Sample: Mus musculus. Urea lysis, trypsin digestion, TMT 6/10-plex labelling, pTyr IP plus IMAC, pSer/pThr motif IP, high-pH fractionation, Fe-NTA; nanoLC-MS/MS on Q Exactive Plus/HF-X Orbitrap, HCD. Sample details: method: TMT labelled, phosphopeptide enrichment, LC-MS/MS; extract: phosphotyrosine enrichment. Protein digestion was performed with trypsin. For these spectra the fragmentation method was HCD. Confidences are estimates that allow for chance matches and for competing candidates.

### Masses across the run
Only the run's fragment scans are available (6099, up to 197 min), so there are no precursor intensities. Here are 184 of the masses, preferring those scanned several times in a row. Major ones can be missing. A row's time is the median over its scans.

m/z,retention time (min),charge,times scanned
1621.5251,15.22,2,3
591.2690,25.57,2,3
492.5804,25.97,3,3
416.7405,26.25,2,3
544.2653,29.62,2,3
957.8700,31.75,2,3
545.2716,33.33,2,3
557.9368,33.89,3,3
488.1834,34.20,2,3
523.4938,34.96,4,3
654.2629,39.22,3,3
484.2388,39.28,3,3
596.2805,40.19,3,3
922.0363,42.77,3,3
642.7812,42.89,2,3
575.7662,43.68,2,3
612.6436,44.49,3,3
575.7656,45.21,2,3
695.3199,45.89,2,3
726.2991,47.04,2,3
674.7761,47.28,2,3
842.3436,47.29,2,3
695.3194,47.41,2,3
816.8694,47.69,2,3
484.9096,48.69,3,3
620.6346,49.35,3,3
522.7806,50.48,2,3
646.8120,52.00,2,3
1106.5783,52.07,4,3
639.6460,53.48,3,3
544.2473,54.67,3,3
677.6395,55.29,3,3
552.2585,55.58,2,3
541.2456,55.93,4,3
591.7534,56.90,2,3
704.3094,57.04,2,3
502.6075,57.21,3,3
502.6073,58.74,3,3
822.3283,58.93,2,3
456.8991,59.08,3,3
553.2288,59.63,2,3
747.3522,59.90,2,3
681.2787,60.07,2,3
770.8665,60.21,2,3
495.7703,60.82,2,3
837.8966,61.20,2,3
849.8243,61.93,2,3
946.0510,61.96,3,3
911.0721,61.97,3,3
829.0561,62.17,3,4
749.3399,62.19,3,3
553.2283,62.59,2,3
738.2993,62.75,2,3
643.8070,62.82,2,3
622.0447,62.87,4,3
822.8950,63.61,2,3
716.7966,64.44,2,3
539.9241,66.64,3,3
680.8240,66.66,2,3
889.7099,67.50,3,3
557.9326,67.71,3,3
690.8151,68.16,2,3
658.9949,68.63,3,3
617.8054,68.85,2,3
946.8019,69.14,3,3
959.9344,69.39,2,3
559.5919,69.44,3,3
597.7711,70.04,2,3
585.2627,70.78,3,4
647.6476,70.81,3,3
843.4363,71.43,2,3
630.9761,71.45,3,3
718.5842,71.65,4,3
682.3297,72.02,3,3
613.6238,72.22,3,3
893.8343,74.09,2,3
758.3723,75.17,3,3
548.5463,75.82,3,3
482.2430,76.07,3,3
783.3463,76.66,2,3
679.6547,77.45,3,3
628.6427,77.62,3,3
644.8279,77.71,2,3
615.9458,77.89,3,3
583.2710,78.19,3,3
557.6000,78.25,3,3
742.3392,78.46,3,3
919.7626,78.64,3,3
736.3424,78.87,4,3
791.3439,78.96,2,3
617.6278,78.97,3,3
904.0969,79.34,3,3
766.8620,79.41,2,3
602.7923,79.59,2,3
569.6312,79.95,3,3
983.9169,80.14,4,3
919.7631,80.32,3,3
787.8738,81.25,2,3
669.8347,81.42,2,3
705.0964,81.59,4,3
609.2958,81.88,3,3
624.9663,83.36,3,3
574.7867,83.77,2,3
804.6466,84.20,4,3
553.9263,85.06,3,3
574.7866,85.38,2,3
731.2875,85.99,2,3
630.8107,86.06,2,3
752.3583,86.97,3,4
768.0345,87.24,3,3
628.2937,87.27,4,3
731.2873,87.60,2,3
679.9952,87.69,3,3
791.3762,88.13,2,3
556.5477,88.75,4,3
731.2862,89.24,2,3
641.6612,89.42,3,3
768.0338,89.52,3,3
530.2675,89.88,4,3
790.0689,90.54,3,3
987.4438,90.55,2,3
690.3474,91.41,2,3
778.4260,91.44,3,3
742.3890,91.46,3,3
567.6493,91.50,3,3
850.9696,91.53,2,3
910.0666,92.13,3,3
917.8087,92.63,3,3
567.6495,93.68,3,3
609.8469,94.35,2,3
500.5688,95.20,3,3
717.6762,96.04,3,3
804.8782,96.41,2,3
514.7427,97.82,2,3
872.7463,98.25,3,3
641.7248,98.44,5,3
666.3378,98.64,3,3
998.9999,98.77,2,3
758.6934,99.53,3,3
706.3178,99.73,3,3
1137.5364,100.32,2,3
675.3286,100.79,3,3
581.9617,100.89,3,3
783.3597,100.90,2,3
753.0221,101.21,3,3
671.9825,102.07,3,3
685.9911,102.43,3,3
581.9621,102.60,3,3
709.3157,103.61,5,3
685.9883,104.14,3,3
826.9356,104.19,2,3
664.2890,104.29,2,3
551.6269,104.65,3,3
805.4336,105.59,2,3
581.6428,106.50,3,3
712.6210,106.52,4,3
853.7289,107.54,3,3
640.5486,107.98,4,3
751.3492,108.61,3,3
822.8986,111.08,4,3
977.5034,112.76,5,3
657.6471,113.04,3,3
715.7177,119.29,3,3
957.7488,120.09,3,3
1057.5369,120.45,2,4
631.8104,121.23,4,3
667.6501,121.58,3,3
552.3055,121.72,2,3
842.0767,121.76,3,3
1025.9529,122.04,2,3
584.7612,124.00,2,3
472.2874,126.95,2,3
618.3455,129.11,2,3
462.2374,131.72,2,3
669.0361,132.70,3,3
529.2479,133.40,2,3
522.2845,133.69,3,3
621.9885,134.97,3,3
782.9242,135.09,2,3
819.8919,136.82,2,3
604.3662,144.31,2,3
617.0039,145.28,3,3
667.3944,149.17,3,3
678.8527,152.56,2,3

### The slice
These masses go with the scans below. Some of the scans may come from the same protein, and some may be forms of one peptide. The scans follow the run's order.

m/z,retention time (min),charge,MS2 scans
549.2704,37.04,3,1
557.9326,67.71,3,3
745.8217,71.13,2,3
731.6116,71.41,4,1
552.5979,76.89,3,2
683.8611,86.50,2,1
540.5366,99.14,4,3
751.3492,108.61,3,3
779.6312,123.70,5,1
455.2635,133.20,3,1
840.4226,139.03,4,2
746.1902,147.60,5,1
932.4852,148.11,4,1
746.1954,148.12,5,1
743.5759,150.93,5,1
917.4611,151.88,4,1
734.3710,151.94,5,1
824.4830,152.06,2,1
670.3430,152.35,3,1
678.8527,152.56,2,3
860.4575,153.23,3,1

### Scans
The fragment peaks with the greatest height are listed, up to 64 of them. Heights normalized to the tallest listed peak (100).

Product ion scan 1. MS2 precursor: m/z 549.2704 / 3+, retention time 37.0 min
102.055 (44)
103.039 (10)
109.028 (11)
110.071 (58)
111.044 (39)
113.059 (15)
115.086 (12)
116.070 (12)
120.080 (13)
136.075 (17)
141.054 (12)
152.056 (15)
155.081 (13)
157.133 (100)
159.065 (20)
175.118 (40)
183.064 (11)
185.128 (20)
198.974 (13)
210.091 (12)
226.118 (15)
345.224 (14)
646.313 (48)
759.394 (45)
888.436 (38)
Identified fragments: nothing assigned
Possible identities: none found

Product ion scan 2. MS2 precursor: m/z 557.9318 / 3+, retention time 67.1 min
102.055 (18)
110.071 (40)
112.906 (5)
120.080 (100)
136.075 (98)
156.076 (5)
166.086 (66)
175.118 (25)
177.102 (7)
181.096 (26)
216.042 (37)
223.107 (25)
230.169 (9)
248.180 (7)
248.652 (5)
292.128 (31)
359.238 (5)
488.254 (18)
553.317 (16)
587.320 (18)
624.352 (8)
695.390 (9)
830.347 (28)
Identified fragments: 175.118: y1; 359.238: y3; 248.652: y4²⁺; 553.317: y5; 624.352: y6; 695.390: y7; 488.254: b2; 587.320: b3; 830.347: b4; 102.055: Imm-E; 110.071: Imm-H; 136.075: Imm-Y; 216.042: Imm-Y(ph); 230.169: whole tag
Possible identities: {"[+229.1629]-EEVY[+79.9663]M[+15.9949]AAGHALR": "very high, 99%"}

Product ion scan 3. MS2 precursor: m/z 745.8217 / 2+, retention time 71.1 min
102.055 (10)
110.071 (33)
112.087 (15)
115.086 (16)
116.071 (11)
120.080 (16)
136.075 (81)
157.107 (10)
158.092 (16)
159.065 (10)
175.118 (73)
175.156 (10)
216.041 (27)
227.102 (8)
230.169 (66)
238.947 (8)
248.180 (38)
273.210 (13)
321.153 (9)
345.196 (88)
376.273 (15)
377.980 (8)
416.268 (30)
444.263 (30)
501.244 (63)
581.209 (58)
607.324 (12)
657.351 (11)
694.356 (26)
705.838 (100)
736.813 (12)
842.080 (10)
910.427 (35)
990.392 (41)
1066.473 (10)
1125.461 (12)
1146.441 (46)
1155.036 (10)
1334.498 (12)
Identified fragments: 175.118: y1; 581.209: y3; 1146.441: y8; 345.196: b1; 444.263: b2; 607.324: b3; 694.356: b4; 910.427: b6; 157.107: y1-H2O; 158.092: y1-NH3; 321.153: y2-NH3; 416.268: a2; 736.813: prec-H2O²⁺; 112.087: Imm-R-NH3; 136.075: Imm-Y; 216.041: Imm-Y(ph); 230.169: whole tag
Possible identities: {"[+229.1629]-DVYSTDY[+79.9663]YR": "moderate, 75%", "[+229.1629]-DVYSTDYY[+79.9663]R": "very low, 20%"}
Localization is not certain.

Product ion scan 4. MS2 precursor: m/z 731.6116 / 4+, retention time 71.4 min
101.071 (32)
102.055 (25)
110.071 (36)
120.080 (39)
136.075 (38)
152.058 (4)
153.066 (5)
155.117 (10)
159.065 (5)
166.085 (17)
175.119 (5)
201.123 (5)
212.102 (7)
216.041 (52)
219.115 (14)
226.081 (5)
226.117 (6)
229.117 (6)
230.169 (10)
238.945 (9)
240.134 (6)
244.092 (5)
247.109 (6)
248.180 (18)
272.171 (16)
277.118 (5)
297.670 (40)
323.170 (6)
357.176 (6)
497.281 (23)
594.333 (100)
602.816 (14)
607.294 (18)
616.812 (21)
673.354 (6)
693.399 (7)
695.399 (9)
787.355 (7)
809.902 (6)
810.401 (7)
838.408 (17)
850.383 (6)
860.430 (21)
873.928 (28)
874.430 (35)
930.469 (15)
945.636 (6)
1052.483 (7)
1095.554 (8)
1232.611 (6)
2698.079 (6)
Identified fragments: 175.119: y1; 272.171: y2; 497.281: y4; 594.333: y5; 297.670: y5²⁺; 693.399: y6; 695.399: b4; 1095.554: b8; 1232.611: b9; 616.812: b9²⁺; 673.354: b10²⁺; 809.902: b13²⁺; 838.408: b14²⁺; 873.928: b15²⁺; 930.469: b16²⁺; 201.123: int SL; 226.117: int PQ; 244.092: int DGA; 323.170: int PPQ; 357.176: int DGAL; 101.071: Imm-Q; 102.055: Imm-E; 110.071: Imm-H; 136.075: Imm-Y; 216.041: Imm-Y(ph); 230.169: whole tag; 810.401: b13²⁺ M+1; 874.430: b15²⁺ M+1
Possible identities: {"[+229.1629]-QHSLPSSEHLGTDGALY[+79.9663]QVPPQPR": "very high, 99%"}

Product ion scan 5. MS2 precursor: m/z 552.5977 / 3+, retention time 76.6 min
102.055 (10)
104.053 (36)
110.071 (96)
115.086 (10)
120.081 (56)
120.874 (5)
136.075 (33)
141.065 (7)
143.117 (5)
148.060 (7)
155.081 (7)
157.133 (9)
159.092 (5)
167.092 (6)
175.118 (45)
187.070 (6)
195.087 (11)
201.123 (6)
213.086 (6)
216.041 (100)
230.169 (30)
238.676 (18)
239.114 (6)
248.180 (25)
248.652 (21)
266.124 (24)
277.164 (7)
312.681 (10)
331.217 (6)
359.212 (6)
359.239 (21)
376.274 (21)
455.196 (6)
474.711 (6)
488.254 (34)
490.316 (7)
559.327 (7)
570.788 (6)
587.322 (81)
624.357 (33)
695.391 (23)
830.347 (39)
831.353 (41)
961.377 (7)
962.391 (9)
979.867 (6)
Relative to scan 2, the neutral mass is about 16.00 Da lighter. The peaks in common include that scan's b2, b3, b4, y1, y3, y4²⁺, y6 and y7.
Identified fragments: 175.118: y1; 359.239: y3; 248.652: y4²⁺; 277.164: y5²⁺; 624.357: y6; 312.681: y6²⁺; 695.391: y7; 359.212: b1; 488.254: b2; 587.322: b3; 830.347: b4; 331.217: a1; 559.327: a3; 167.092: int GH-CO; 195.087: int GH; 266.124: int AGH; 102.055: Imm-E; 104.053: Imm-M; 110.071: Imm-H; 136.075: Imm-Y; 216.041: Imm-Y(ph); 230.169: whole tag; 831.353: b4 M+1
Possible identities: {"[+229.1629]-EEVY[+79.9663]MAAGHALR": "very high, 99%"}

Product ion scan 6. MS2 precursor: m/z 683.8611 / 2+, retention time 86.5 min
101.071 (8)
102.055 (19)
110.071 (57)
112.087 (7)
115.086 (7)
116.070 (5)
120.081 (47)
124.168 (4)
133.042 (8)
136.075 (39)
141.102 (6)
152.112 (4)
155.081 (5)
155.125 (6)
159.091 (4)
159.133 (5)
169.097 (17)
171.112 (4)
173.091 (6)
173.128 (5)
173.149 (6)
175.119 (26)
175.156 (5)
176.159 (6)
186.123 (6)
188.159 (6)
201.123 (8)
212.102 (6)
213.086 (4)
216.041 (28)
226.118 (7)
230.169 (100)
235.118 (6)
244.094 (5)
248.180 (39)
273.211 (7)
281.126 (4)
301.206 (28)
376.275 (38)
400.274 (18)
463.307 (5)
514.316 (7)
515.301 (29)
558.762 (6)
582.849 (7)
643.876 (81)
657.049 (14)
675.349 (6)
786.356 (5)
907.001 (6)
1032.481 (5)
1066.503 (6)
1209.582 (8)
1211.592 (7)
Identified fragments: 376.275: y1; 463.307: y2; 1066.503: y6; 301.206: b1; 400.274: b2; 514.316: b3; 273.211: a1; 675.349: prec-NH3²⁺; 120.081: Imm-F; 136.075: Imm-Y; 216.041: Imm-Y(ph); 230.169: whole tag
Possible identities: {"[+229.1629]-AVNY[+79.9663]FSK[+229.1629]": "high, 95%"}

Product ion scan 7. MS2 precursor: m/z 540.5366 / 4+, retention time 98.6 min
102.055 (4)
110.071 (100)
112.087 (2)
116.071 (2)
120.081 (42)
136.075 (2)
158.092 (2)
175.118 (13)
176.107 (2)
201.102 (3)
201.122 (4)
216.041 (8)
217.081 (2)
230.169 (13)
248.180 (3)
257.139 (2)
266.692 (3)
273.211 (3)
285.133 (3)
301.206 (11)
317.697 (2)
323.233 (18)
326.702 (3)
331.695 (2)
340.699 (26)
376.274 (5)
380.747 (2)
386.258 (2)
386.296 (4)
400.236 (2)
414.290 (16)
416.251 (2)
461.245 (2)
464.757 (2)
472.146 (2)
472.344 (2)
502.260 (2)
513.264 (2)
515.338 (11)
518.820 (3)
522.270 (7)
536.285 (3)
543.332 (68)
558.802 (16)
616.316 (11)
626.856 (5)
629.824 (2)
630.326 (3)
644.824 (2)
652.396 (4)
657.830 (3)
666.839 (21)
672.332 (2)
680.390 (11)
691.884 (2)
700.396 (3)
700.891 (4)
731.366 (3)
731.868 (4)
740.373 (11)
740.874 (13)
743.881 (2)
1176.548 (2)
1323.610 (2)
Identified fragments: 175.118: y1; 266.692: y2²⁺; 323.233: y3²⁺; 380.747: y4²⁺; 502.260: y5²⁺; 558.802: y6²⁺; 616.316: y7²⁺; 666.839: y8²⁺; 740.373: y9²⁺; 301.206: b1; 414.290: b2; 543.332: b3; 680.390: b4; 340.699: b4²⁺; 464.757: b6²⁺; 522.270: b7²⁺; 158.092: y1-NH3; 657.830: y8-H2O²⁺; 731.366: y9-H2O²⁺; 331.695: b4-H2O²⁺; 513.264: b7-H2O²⁺; 273.211: a1; 386.296: a2; 515.338: a3; 652.396: a4; 536.285: prec-NH3⁴⁺; 217.081: int TD; 257.139: int HF-CO; 285.133: int HF; 472.146: int DLY[+79.9663]; 102.055: Imm-E; 110.071: Imm-H; 112.087: Imm-R-NH3; 120.081: Imm-F; 136.075: Imm-Y; 216.041: Imm-Y(ph); 230.169: whole tag; 731.868: y9-H2O²⁺ M+1; 740.874: y9²⁺ M+1
Possible identities: {"[+229.1629]-ALEHFTDLY[+79.9663]DIK[+229.1629]R": "very high, 99%"}

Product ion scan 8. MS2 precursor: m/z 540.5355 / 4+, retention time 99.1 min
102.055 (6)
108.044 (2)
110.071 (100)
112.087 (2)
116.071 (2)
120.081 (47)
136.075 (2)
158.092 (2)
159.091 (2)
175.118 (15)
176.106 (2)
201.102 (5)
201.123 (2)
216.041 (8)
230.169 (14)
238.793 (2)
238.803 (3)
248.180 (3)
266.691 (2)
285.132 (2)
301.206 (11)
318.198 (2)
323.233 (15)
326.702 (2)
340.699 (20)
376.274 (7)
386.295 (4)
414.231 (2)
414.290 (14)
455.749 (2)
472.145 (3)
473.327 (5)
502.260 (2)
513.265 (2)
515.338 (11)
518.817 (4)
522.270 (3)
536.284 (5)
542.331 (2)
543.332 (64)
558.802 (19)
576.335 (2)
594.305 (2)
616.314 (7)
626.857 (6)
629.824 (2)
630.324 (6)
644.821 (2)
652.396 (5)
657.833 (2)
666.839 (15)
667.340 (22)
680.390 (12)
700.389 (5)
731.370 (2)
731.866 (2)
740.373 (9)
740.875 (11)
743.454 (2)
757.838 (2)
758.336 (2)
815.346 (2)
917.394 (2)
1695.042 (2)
The same precursor as scan 7. The peaks in common include scan 7's y1, y2²⁺, y3²⁺, y5²⁺, y6²⁺, y7²⁺, y8²⁺ and y9²⁺.
Identified fragments: 175.118: y1; 266.691: y2²⁺; 323.233: y3²⁺; 502.260: y5²⁺; 558.802: y6²⁺; 616.314: y7²⁺; 666.839: y8²⁺; 740.373: y9²⁺; 301.206: b1; 414.290: b2; 543.332: b3; 680.390: b4; 340.699: b4²⁺; 414.231: b5²⁺; 522.270: b7²⁺; 757.838: b10²⁺; 158.092: y1-NH3; 743.454: y4-NH3; 657.833: y8-H2O²⁺; 731.370: y9-H2O²⁺; 731.866: y9-NH3²⁺; 455.749: b6-H2O²⁺; 513.265: b7-H2O²⁺; 386.295: a2; 515.338: a3; 652.396: a4; 536.284: prec-NH3⁴⁺; 285.132: int HF; 472.145: int DLY[+79.9663]; 102.055: Imm-E; 110.071: Imm-H; 112.087: Imm-R-NH3; 120.081: Imm-F; 136.075: Imm-Y; 216.041: Imm-Y(ph); 230.169: whole tag; 667.340: y8²⁺ M+1; 740.875: y9²⁺ M+1; 758.336: b10²⁺ M+1
Possible identities: {"[+229.1629]-ALEHFTDLY[+79.9663]DIK[+229.1629]R": "very high, 99%"}

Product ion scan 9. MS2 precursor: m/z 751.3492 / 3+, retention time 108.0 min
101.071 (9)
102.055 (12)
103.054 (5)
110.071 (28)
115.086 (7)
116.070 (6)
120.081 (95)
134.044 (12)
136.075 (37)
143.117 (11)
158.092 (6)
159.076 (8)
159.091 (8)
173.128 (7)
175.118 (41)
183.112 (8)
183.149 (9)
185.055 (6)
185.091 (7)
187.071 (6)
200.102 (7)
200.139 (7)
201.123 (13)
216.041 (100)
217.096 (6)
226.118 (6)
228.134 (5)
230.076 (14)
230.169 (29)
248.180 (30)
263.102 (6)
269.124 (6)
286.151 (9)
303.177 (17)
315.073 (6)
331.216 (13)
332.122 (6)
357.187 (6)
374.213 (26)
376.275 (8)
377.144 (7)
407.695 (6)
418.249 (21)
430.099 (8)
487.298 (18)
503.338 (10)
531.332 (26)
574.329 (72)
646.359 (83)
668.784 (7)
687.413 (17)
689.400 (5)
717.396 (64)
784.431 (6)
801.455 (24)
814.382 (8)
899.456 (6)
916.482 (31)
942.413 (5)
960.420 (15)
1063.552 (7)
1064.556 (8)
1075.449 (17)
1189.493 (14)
Identified fragments: 175.118: y1; 303.177: y2; 374.213: y3; 487.298: y4; 574.329: y5; 687.413: y6; 801.455: y7; 916.482: y8; 1063.552: y9; 331.216: b1; 418.249: b2; 531.332: b3; 646.359: b4; 717.396: b5; 960.420: b6; 1075.449: b7; 1189.493: b8; 158.092: y1-NH3; 286.151: y2-NH3; 357.187: y3-NH3; 784.431: y7-NH3; 899.456: y8-NH3; 942.413: b6-H2O; 503.338: a3; 689.400: a5; 159.076: int DA-CO; 173.128: int SI-CO; 183.112: int SI-H2O; 187.071: int DA; 200.102: int AQ; 200.139: int NI-CO; 201.123: int SI; 228.134: int NI; 230.076: int DN; 263.102: int FD; 315.073: int AY[+79.9663]; 377.144: int DNF; 430.099: int DAY[+79.9663]; 101.071: Imm-Q; 120.081: Imm-F; 136.075: Imm-Y; 216.041: Imm-Y(ph); 230.169: whole tag; 1064.556: y9 M+1
Possible identities: {"[+229.1629]-TSIDAY[+79.9663]DNFDNISLAQR": "very high, 99%"}

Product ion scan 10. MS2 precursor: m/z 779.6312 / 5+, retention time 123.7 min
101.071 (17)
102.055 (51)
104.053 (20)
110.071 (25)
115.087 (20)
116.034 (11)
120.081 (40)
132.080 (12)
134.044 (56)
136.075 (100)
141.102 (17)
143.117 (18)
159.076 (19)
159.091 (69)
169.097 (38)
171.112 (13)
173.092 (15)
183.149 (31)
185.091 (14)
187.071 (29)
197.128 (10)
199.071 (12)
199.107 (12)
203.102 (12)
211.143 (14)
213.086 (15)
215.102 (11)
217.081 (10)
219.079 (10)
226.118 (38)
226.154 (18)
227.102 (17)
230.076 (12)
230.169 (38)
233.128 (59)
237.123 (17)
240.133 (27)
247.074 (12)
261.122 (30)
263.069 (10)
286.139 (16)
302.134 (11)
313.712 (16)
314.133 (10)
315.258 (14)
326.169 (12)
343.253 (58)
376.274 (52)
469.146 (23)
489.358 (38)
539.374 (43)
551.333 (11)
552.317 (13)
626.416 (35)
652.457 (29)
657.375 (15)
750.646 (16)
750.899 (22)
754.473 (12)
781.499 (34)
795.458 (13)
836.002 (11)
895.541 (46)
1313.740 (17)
Identified fragments: 376.274: y1; 489.358: y2; 626.416: y3; 313.712: y3²⁺; 754.473: y4; 551.333: y7²⁺; 1313.740: y9; 657.375: y9²⁺; 836.002: y10²⁺; 795.458: y17³⁺; 343.253: b1; 539.374: b3; 652.457: b4; 781.499: b5; 895.541: b6; 315.258: a1; 314.133: int PDT; 469.146: int PQY[+79.9663]; 101.071: Imm-Q; 102.055: Imm-E; 110.071: Imm-H; 120.081: Imm-F; 136.075: Imm-Y; 230.169: whole tag
Possible identities: {"[+229.1629]-IPVIENPQY[+79.9663]FGITNSQLK[+229.1629]PDTFVQHIK[+229.1629]": "high, 85%", "[+229.1629]-IPVIENPQYFGITNS[+79.9663]QLK[+229.1629]PDTFVQHIK[+229.1629]": "very low, 5%", "[+229.1629]-IPVIENPQYFGIT[+79.9663]NSQLK[+229.1629]PDTFVQHIK[+229.1629]": "very low, 5%"}
Localization is not certain.

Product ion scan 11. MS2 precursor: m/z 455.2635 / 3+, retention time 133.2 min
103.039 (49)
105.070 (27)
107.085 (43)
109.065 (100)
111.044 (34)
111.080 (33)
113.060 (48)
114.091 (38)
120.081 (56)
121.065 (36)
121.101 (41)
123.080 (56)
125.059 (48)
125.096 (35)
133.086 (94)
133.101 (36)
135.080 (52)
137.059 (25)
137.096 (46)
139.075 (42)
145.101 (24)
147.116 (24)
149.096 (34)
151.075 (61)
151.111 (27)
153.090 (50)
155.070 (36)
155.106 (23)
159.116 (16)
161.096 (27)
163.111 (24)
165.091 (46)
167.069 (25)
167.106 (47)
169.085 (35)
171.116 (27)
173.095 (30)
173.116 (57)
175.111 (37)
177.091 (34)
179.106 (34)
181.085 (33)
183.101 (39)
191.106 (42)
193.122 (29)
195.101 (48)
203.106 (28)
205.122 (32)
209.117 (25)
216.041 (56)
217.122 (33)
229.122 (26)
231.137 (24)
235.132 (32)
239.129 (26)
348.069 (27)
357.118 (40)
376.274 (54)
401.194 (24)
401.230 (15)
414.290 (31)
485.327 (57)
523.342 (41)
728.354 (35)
Identified fragments: 376.274: y1; 523.342: y2; 414.290: b2; 485.327: b3; 728.354: b4; 120.081: Imm-F; 216.041: Imm-Y(ph)
Possible identities: {"[+229.1629]-IAAY[+79.9663]LFK[+229.1629]": "high, 90%"}

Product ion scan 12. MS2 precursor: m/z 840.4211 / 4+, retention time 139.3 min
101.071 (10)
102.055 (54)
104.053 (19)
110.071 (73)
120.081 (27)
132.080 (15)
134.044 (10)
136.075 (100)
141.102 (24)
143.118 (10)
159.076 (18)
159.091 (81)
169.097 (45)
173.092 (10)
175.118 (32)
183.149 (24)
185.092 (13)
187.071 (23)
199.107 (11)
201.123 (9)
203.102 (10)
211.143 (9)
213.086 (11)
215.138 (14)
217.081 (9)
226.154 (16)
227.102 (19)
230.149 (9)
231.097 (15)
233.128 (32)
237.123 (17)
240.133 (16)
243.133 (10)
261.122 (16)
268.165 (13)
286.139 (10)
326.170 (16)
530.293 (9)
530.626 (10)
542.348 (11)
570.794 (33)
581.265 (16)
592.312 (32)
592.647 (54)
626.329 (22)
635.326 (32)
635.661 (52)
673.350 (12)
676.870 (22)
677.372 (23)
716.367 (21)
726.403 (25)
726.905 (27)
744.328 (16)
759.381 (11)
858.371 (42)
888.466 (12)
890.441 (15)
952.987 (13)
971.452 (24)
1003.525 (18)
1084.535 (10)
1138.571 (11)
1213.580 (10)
Identified fragments: 175.118: y1; 581.265: y4; 744.328: y5; 858.371: y6; 971.452: y7; 1084.535: y8; 1213.580: y9; 542.348: b3; 890.441: b6; 1003.525: b7; 570.794: b8²⁺; 676.870: b10²⁺; 726.403: b11²⁺; 530.293: b12³⁺; 592.312: b14³⁺; 635.326: b15³⁺; 101.071: Imm-Q; 102.055: Imm-E; 104.053: Imm-M; 110.071: Imm-H; 136.075: Imm-Y; 530.626: b12³⁺ M+1; 592.647: b14³⁺ M+1; 635.661: b15³⁺ M+1; 677.372: b10²⁺ M+1; 726.905: b11²⁺ M+1
Possible identities: {"[+229.1629]-LAQMC[+57.0215]GLHIVVHADELEELINYYQDR": "very high, 99%"}

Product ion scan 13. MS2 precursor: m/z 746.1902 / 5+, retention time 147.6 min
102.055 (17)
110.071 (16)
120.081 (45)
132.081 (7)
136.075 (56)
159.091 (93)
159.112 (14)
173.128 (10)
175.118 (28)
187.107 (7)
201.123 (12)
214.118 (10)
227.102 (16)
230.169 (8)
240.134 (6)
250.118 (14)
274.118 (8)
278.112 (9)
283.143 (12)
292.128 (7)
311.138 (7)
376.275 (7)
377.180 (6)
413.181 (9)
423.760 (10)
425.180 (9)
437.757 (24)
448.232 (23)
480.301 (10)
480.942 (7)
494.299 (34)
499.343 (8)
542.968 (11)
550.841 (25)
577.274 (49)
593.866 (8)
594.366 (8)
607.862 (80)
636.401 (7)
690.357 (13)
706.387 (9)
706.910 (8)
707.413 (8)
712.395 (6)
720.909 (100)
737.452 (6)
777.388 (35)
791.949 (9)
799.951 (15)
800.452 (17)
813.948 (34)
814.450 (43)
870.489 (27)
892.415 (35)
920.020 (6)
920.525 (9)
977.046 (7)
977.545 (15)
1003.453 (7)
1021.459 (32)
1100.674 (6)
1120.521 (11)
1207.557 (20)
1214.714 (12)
Identified fragments: 175.118: y1; 448.232: y3; 577.274: y4; 690.357: y5; 777.388: y6; 892.415: y7; 1021.459: y8; 1120.521: y9; 1207.557: y10; 499.343: b3; 636.401: b4; 737.452: b5; 437.757: b6²⁺; 494.299: b7²⁺; 1100.674: b8; 550.841: b8²⁺; 1214.714: b9; 607.862: b9²⁺; 720.909: b11²⁺; 480.942: b11³⁺; 813.948: b12²⁺; 542.968: b12³⁺; 870.489: b13²⁺; 920.020: b14²⁺; 977.046: b15²⁺; 1003.453: y8-H2O; 712.395: b11-NH3²⁺; 159.112: int SV-CO; 173.128: int SL-CO; 187.107: int SV; 201.123: int SL; 214.118: int VN; 227.102: int PE; 250.118: int NY-CO; 274.118: int C[+57.0215]L; 278.112: int NY; 283.143: int YF-CO; 292.128: int FGS; 311.138: int YF; 377.180: int VNY; 413.181: int PEW; 425.180: int NYF; 102.055: Imm-E; 110.071: Imm-H; 120.081: Imm-F; 136.075: Imm-Y; 159.091: Imm-W; 230.169: whole tag; 814.450: b12²⁺ M+1; 920.525: b14²⁺ M+1; 977.545: b15²⁺ M+1
Possible identities: {"[+229.1629]-AVVHTHLLNPEWLVNYFGSLSVEDSLEC[+57.0215]LR": "very high, 99%"}

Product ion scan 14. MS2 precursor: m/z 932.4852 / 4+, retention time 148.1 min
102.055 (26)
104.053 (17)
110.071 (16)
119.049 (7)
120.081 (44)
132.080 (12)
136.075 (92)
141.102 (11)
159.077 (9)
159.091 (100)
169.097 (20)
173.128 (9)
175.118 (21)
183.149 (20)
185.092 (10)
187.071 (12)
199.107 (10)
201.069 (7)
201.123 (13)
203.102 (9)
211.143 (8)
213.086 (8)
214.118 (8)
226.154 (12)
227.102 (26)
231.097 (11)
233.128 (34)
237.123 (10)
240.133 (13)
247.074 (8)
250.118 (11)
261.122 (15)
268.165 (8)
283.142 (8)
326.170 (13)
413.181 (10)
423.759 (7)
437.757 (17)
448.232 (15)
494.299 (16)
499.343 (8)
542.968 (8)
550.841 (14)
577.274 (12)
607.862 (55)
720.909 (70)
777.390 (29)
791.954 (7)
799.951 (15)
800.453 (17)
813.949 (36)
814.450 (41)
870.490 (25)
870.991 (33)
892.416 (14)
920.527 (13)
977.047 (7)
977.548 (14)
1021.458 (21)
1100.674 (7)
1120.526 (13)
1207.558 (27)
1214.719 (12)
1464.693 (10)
Same neutral mass as scan 13, at another charge. Recurring here: that scan's y1, y3, y4, y6, y7, y8, y9 and y10.
Identified fragments: 175.118: y1; 448.232: y3; 577.274: y4; 777.390: y6; 892.416: y7; 1021.458: y8; 1120.526: y9; 1207.558: y10; 1464.693: y13; 499.343: b3; 437.757: b6²⁺; 494.299: b7²⁺; 1100.674: b8; 550.841: b8²⁺; 1214.719: b9; 607.862: b9²⁺; 720.909: b11²⁺; 813.949: b12²⁺; 542.968: b12³⁺; 870.490: b13²⁺; 977.047: b15²⁺; 173.128: int SL-CO; 199.107: int PE-CO; 201.123: int SL; 214.118: int VN; 227.102: int PE; 413.181: int PEW; 102.055: Imm-E; 110.071: Imm-H; 120.081: Imm-F; 136.075: Imm-Y; 159.091: Imm-W; 814.450: b12²⁺ M+1; 870.991: b13²⁺ M+1; 977.548: b15²⁺ M+1
Possible identities: {"[+229.1629]-AVVHTHLLNPEWLVNYFGSLSVEDSLEC[+57.0215]LR": "very high, 99%"}

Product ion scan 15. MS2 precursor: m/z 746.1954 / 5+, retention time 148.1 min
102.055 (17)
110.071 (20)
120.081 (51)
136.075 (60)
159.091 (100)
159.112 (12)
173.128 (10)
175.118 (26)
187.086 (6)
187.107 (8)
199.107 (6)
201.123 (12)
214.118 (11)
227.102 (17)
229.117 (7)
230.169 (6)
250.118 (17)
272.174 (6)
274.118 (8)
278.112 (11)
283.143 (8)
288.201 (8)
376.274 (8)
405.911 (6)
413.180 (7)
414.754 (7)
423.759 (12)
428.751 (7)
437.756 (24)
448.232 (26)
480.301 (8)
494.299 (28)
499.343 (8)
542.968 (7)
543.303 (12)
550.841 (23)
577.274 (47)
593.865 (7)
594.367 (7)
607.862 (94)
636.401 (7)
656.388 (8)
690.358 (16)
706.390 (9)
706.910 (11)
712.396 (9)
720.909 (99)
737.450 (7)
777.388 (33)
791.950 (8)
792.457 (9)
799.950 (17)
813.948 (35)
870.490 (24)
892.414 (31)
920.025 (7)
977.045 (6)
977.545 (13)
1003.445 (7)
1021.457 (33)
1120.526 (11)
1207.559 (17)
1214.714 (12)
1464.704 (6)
The same precursor as scan 13. The peaks in common include that scan's y3, y4, y5, y6, y7, y8, y9 and y10.
Identified fragments: 175.118: y1; 288.201: y2; 448.232: y3; 577.274: y4; 690.358: y5; 777.388: y6; 892.414: y7; 1021.457: y8; 1120.526: y9; 1207.559: y10; 1464.704: y13; 499.343: b3; 636.401: b4; 737.450: b5; 437.756: b6²⁺; 494.299: b7²⁺; 550.841: b8²⁺; 1214.714: b9; 607.862: b9²⁺; 656.388: b10²⁺; 720.909: b11²⁺; 813.948: b12²⁺; 542.968: b12³⁺; 870.490: b13²⁺; 920.025: b14²⁺; 977.045: b15²⁺; 1003.445: y8-H2O; 428.751: b6-H2O²⁺; 712.396: b11-NH3²⁺; 159.112: int SV-CO; 173.128: int SL-CO; 187.107: int SV; 199.107: int PE-CO; 201.123: int SL; 214.118: int VN; 227.102: int PE; 229.117: int VE; 250.118: int NY-CO; 278.112: int NY; 413.180: int PEW; 102.055: Imm-E; 110.071: Imm-H; 120.081: Imm-F; 136.075: Imm-Y; 159.091: Imm-W; 230.169: whole tag; 543.303: b12³⁺ M+1; 977.545: b15²⁺ M+1
Possible identities: {"[+229.1629]-AVVHTHLLNPEWLVNYFGSLSVEDSLEC[+57.0215]LR": "high, 90%"}

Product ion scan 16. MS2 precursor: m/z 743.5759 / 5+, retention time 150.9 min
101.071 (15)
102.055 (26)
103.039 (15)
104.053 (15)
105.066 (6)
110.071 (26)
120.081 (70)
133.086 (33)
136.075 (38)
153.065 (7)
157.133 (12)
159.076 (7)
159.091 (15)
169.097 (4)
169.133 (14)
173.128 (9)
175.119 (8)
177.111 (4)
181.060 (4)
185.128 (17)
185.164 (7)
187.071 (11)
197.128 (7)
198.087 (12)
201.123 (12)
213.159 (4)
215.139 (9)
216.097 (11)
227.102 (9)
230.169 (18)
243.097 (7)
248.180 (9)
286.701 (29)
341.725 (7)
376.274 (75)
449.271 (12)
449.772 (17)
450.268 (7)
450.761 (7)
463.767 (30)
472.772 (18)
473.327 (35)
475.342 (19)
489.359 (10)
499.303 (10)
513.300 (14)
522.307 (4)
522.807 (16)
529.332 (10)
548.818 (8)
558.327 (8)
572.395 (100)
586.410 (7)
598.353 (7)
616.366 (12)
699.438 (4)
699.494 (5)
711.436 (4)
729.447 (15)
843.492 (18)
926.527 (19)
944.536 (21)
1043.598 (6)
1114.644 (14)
Identified fragments: 376.274: y1; 475.342: y2; 572.395: y3; 286.701: y3²⁺; 529.332: b2; 616.366: b3; 729.447: b4; 843.492: b5; 944.536: b6; 1043.598: b7; 1114.644: b8; 598.353: b3-H2O; 711.436: b4-H2O; 926.527: b6-H2O; 157.133: int AL-CO; 159.076: int EG-CO; 169.133: int PV-CO; 173.128: int IS-CO; 185.128: int AL; 185.164: int LV-CO; 187.071: int EG; 197.128: int PV; 198.087: int NT-H2O; 201.123: int IS; 213.159: int LV; 216.097: int NT; 101.071: Imm-Q; 102.055: Imm-E; 104.053: Imm-M; 110.071: Imm-H; 136.075: Imm-Y; 159.091: Imm-W; 230.169: whole tag
Possible identities: {"[+229.1629]-WISLNTVALVTDNAVY[+79.9663]HWSMEGESQPVK[+229.1629] selected as M+1": "low, 40%", "[+229.1629]-WISLNTVALVTDNAVYHWS[+79.9663]MEGESQPVK[+229.1629] selected as M+1": "very low, 20%", "[+229.1629]-WISLNTVALVTDNAVYHWSMEGES[+79.9663]QPVK[+229.1629] selected as M+1": "very low, 15%", "[+229.1629]-WISLNTVALVT[+79.9663]DNAVYHWSMEGESQPVK[+229.1629] selected as M+1": "very low, 15%"}
Localization is not certain.

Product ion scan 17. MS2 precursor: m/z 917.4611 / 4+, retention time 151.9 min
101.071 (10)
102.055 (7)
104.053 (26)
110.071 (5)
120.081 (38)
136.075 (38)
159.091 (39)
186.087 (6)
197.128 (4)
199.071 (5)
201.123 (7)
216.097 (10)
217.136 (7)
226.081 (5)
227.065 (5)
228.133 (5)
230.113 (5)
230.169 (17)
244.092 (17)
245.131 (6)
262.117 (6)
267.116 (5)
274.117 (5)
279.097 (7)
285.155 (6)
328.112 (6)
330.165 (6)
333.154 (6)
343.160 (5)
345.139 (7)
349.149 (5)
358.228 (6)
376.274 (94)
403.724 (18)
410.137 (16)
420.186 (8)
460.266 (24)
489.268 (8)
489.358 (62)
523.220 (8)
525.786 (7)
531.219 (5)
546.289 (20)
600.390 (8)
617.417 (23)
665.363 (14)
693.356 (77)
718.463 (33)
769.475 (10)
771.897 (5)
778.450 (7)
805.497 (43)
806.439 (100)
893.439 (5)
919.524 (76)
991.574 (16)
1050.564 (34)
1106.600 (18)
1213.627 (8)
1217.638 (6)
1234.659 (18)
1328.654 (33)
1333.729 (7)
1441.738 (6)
Identified fragments: 376.274: y1; 489.358: y2; 617.417: y3; 718.463: y4; 805.497: y5; 991.574: y6; 1106.600: y7; 1234.659: y8; 1333.729: y9; 358.228: b2; 489.268: b3; 546.289: b4; 693.356: b5; 806.439: b6; 919.524: b7; 1050.564: b8; 1213.627: b9; 1328.654: b10; 1441.738: b11; 600.390: y3-NH3; 1217.638: y8-NH3; 665.363: a5; 778.450: a6; 186.087: int NA; 216.097: int TN; 217.136: int LM-CO; 226.081: int NE-H2O; 228.133: int VQ; 230.113: int TQ; 244.092: int NE; 245.131: int LM; 262.117: int FN; 274.117: int WS; 279.097: int YD; 285.155: int NAV; 330.165: int DIT; 333.154: int FNA; 343.160: int VQD; 345.139: int TNE; 349.149: int SFN; 410.137: int MYD; 420.186: int SFNA; 523.220: int LMYD; 101.071: Imm-Q; 102.055: Imm-E; 104.053: Imm-M; 120.081: Imm-F; 136.075: Imm-Y; 159.091: Imm-W; 230.169: whole tag
Possible identities: {"[+229.1629]-GAMGFILMYDITNEESFNAVQDWSTQIK[+229.1629]": "very high, 99%"}

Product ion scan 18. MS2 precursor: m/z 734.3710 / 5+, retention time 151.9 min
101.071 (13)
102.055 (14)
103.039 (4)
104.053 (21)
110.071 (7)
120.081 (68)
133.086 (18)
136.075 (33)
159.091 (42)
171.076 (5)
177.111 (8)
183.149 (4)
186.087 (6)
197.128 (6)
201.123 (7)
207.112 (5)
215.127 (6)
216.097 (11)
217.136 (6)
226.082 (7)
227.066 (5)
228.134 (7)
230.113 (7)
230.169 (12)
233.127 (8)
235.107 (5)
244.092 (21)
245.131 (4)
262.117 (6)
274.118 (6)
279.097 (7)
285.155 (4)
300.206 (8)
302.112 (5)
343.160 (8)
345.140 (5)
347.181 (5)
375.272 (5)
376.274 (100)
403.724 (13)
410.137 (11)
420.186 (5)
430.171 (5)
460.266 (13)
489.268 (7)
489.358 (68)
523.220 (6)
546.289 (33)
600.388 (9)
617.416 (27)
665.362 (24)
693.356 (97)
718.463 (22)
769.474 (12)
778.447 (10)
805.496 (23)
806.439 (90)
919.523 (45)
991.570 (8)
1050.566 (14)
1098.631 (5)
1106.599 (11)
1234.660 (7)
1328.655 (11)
Identified fragments: 376.274: y1; 489.358: y2; 617.416: y3; 718.463: y4; 805.496: y5; 991.570: y6; 1106.599: y7; 1234.660: y8; 489.268: b3; 546.289: b4; 693.356: b5; 806.439: b6; 919.523: b7; 1050.566: b8; 1328.655: b10; 600.388: y3-NH3; 665.362: a5; 778.447: a6; 186.087: int NA; 207.112: int SF-CO; 216.097: int TN; 217.136: int LM-CO; 226.082: int NE-H2O; 228.134: int VQ; 230.113: int TQ; 235.107: int SF; 244.092: int NE; 245.131: int LM; 262.117: int FN; 274.118: int WS; 279.097: int YD; 285.155: int NAV; 302.112: int DW; 343.160: int VQD; 345.140: int TNE; 410.137: int MYD; 420.186: int SFNA; 430.171: int QDW; 523.220: int LMYD; 101.071: Imm-Q; 102.055: Imm-E; 104.053: Imm-M; 120.081: Imm-F; 136.075: Imm-Y; 159.091: Imm-W; 230.169: whole tag
Possible identities: {"[+229.1629]-GAMGFILMYDITNEESFNAVQDWSTQIK[+229.1629] selected as M+1": "high, 90%"}

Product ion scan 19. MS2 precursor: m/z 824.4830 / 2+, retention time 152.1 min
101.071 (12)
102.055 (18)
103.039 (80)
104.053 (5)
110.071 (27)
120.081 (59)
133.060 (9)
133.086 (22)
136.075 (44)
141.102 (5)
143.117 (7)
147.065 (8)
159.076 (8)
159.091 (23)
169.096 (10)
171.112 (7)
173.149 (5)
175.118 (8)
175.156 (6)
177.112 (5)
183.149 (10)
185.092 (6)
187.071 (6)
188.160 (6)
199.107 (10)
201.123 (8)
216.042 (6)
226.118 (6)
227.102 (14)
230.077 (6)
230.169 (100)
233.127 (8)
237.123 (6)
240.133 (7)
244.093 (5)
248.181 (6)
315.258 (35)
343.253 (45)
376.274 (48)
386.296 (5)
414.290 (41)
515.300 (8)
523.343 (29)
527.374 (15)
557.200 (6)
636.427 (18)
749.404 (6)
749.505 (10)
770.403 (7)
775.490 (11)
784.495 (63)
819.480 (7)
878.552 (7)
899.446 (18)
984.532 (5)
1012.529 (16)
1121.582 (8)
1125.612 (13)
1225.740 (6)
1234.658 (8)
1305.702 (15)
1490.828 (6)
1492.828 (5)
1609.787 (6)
Identified fragments: 376.274: y1; 523.343: y2; 636.427: y3; 749.505: y4; 878.552: y5; 1121.582: y6; 1234.658: y7; 1305.702: y8; 343.253: b1; 414.290: b2; 527.374: b3; 770.403: b4; 899.446: b5; 1012.529: b6; 1125.612: b7; 315.258: a1; 386.296: a2; 984.532: a6; 775.490: prec-H3PO4²⁺; 557.200: int AIY[+79.9663]E; 102.055: Imm-E; 120.081: Imm-F; 136.075: Imm-Y; 216.042: Imm-Y(ph); 230.169: whole tag
Possible identities: {"[+229.1629]-IAIY[+79.9663]ELLFK[+229.1629]": "high, 90%"}

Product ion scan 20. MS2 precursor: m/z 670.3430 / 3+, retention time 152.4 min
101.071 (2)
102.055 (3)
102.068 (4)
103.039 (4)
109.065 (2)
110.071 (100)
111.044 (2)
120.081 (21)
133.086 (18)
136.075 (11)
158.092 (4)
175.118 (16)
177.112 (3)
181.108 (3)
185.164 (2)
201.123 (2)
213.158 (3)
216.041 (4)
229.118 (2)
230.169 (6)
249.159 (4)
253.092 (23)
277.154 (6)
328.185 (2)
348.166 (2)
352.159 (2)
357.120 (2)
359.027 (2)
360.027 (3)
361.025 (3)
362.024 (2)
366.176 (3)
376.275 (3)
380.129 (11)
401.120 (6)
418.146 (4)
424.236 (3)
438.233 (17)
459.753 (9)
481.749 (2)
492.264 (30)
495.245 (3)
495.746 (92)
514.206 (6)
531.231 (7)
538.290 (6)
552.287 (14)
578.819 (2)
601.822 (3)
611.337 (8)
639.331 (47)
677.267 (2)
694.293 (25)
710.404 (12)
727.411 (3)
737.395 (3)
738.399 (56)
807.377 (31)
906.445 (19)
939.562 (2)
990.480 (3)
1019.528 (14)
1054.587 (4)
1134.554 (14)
Identified fragments: 175.118: y1; 418.146: y2; 531.231: y3; 694.293: y4; 807.377: y5; 906.445: y6; 1019.528: y7; 1134.554: y8; 492.264: b2; 639.331: b3; 738.399: b4; 438.233: b5²⁺; 990.480: b6; 495.746: b6²⁺; 552.287: b7²⁺; 601.822: b8²⁺; 158.092: y1-NH3; 401.120: y2-NH3; 514.206: y3-NH3; 677.267: y4-NH3; 611.337: a3; 710.404: a4; 185.164: int LV-CO; 201.123: int DL-CO; 213.158: int LV; 229.118: int DL; 249.159: int LY-CO; 253.092: int HD; 277.154: int LY; 328.185: int DLV; 352.159: int VHD; 357.120: int LY[+79.9663]; 366.176: int HDL; 110.071: Imm-H; 120.081: Imm-F; 136.075: Imm-Y; 216.041: Imm-Y(ph); 230.169: whole tag
Possible identities: {"[+229.1629]-FDFVHDLVLYLY[+79.9663]R": "very high, 99%"}

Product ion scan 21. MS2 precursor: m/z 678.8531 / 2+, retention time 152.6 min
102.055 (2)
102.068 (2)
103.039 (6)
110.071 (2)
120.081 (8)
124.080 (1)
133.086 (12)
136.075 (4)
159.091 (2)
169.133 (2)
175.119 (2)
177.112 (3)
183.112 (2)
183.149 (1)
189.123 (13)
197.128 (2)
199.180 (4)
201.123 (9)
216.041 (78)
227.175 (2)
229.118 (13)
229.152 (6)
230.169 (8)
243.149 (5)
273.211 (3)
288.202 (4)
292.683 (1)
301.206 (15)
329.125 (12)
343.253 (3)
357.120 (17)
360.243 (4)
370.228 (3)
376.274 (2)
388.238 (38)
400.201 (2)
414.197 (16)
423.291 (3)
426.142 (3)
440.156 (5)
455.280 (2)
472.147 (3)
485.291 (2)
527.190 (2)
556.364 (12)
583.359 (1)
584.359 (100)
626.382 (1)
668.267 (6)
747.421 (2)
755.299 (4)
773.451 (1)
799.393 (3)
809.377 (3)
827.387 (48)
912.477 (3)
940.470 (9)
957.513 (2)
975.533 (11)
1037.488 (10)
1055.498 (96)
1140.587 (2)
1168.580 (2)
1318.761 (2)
Identified fragments: 189.123: y2; 301.206: b1; 388.238: b2; 485.291: b3; 584.359: b4; 827.387: b5; 940.470: b6; 1055.498: b7; 1168.580: b8; 370.228: b2-H2O; 809.377: b5-H2O; 1037.488: b7-H2O; 273.211: a1; 360.243: a2; 556.364: a4; 799.393: a5; 912.477: a6; 1140.587: a8; 169.133: int PV-CO; 197.128: int PV; 199.180: int IL-CO; 201.123: int LD-CO; 227.175: int IL; 229.118: int LD; 329.125: int Y[+79.9663]L-CO; 357.120: int Y[+79.9663]L; 440.156: int PVY[+79.9663]; 472.147: int Y[+79.9663]LD; 527.190: int SPVY[+79.9663]; 668.267: int PVY[+79.9663]LD; 136.075: Imm-Y; 216.041: Imm-Y(ph); 230.169: whole tag
Possible identities: {"[+229.1629]-ASPVY[+79.9663]LDILG": "very high, 99%"}

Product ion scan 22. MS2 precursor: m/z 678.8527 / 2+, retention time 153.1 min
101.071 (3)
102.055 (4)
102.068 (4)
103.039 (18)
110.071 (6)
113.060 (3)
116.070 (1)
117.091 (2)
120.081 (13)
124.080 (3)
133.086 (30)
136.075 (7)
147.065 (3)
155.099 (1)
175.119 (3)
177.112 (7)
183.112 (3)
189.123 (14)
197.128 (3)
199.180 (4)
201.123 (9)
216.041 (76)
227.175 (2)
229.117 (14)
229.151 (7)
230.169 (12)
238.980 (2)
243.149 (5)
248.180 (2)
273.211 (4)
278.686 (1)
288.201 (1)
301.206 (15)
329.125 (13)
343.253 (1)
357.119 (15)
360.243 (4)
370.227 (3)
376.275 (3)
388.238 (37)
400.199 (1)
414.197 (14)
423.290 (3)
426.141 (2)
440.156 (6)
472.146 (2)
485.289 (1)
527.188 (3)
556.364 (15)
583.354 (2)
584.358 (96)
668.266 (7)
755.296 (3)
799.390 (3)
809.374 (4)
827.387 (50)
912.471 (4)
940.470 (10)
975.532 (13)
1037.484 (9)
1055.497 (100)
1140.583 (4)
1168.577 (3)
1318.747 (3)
Same precursor as scan 21. Shared peaks include scan 21's b2, b3, b4, b5, b6, b7, b8 and y2.
Identified fragments: 189.123: y2; 301.206: b1; 388.238: b2; 485.289: b3; 584.358: b4; 827.387: b5; 940.470: b6; 1055.497: b7; 1168.577: b8; 370.227: b2-H2O; 809.374: b5-H2O; 1037.484: b7-H2O; 273.211: a1; 360.243: a2; 556.364: a4; 799.390: a5; 912.471: a6; 1140.583: a8; 197.128: int PV; 199.180: int IL-CO; 201.123: int LD-CO; 227.175: int IL; 229.117: int LD; 329.125: int Y[+79.9663]L-CO; 357.119: int Y[+79.9663]L; 440.156: int PVY[+79.9663]; 472.146: int Y[+79.9663]LD; 527.188: int SPVY[+79.9663]; 668.266: int PVY[+79.9663]LD; 136.075: Imm-Y; 216.041: Imm-Y(ph); 230.169: whole tag
Possible identities: {"[+229.1629]-ASPVY[+79.9663]LDILG": "very high, 99%"}

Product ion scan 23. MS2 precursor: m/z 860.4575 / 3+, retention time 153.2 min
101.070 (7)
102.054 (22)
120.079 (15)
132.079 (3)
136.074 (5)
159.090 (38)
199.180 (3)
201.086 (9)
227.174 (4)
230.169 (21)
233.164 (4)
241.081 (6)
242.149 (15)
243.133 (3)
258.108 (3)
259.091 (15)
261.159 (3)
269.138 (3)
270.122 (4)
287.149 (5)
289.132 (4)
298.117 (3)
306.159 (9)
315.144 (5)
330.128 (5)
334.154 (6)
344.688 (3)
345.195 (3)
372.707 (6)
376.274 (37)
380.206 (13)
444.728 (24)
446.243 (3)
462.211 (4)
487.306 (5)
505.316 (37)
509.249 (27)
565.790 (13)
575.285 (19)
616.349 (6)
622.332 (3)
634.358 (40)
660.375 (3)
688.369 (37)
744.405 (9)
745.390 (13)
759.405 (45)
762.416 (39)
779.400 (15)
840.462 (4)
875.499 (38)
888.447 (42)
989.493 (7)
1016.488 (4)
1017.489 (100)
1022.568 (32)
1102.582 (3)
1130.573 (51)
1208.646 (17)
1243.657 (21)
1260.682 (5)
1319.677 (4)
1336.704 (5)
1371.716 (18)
Identified fragments: 376.274: y1; 505.316: y2; 634.358: y3; 762.416: y4; 875.499: y5; 1022.568: y6; 1208.646: y7; 1336.704: y8; 345.195: b1; 446.243: b2; 575.285: b3; 688.369: b4; 759.405: b5; 888.447: b6; 1017.489: b7; 1130.573: b8; 1243.657: b9; 1371.716: b10; 487.306: y2-H2O; 616.349: y3-H2O; 744.405: y4-H2O; 745.390: y4-NH3; 372.707: y4-H2O²⁺; 1319.677: y8-NH3; 660.375: a4; 989.493: a7; 1102.582: a8; 199.180: int LL-CO; 201.086: int AE; 227.174: int LL; 233.164: int FL-CO; 241.081: int EE-H2O; 242.149: int LQ; 243.133: int EL; 258.108: int QE; 259.091: int EE; 261.159: int FL; 287.149: int QW-CO; 306.159: int WF-CO; 315.144: int QW; 330.128: int AEE; 334.154: int WF; 462.211: int QWF; 101.070: Imm-Q; 102.054: Imm-E; 120.079: Imm-F; 159.090: Imm-W; 230.169: whole tag
Possible identities: {"[+229.1629]-DTELAEELLQWFLQEEK[+229.1629]": "very high, 99%"}

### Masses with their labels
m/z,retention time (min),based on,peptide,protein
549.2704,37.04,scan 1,unassigned,-
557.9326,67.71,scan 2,[+229.1629]-EEVY[+79.9663]M[+15.9949]AAGHALR,Elfn2
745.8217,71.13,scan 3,[+229.1629]-DVYSTDY[+79.9663]YR (site uncertain),Ntrk2 (or a close relative)
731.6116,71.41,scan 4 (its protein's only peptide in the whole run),[+229.1629]-QHSLPSSEHLGTDGALY[+79.9663]QVPPQPR,Nckipsd (rests on one peptide)
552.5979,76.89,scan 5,[+229.1629]-EEVY[+79.9663]MAAGHALR,Elfn2
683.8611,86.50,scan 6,[+229.1629]-AVNY[+79.9663]FSK[+229.1629],Cltc
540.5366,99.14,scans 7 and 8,[+229.1629]-ALEHFTDLY[+79.9663]DIK[+229.1629]R,Cltc
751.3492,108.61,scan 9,[+229.1629]-TSIDAY[+79.9663]DNFDNISLAQR,Cltc
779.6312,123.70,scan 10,[+229.1629]-IPVIENPQY[+79.9663]FGITNSQLK[+229.1629]PDTFVQHIK[+229.1629] (site uncertain),Ntrk2
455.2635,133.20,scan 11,[+229.1629]-IAAY[+79.9663]LFK[+229.1629],Cltc
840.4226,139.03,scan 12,[+229.1629]-LAQMC[+57.0215]GLHIVVHADELEELINYYQDR,Cltc
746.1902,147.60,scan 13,[+229.1629]-AVVHTHLLNPEWLVNYFGSLSVEDSLEC[+57.0215]LR,Cltc
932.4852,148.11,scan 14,[+229.1629]-AVVHTHLLNPEWLVNYFGSLSVEDSLEC[+57.0215]LR,Cltc
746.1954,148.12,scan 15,[+229.1629]-AVVHTHLLNPEWLVNYFGSLSVEDSLEC[+57.0215]LR,Cltc
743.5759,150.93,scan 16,[+229.1629]-WISLNTVALVTDNAVY[+79.9663]HWSMEGESQPVK[+229.1629] selected as M+1 (site uncertain),Cltc
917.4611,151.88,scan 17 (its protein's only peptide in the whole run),[+229.1629]-GAMGFILMYDITNEESFNAVQDWSTQIK[+229.1629],Rab3a (or a close relative) (rests on one peptide)
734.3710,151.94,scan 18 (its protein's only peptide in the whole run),[+229.1629]-GAMGFILMYDITNEESFNAVQDWSTQIK[+229.1629] selected as M+1,Rab3a (or a close relative) (rests on one peptide)
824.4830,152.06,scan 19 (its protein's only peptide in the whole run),[+229.1629]-IAIY[+79.9663]ELLFK[+229.1629],Rps10 (rests on one peptide)
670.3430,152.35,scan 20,[+229.1629]-FDFVHDLVLYLY[+79.9663]R,Cltc
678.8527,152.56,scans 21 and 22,[+229.1629]-ASPVY[+79.9663]LDILG,Ntrk2
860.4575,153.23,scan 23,[+229.1629]-DTELAEELLQWFLQEEK[+229.1629],Cltc

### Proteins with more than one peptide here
- Scans 3, 10, 21 and 22: 3 peptides of BDNF/NT-3 growth factors receptor (Ntrk2, P15209). These scans cover residues 507-533, 699-707 and 812-821 of its 821 residues. 1 of the peptides could also come from a close relative.
- Scans 6, 7, 8, 9, 11, 12, 13, 14, 15, 16, 20 and 23: 9 peptides of Clathrin heavy chain 1 (Cltc, Q68FD5). These scans cover residues 113-140, 626-668, 781-793, 1268-1293, 1435-1441, 1482-1498, 1510-1516 and 1546-1562 of its 1675 residues.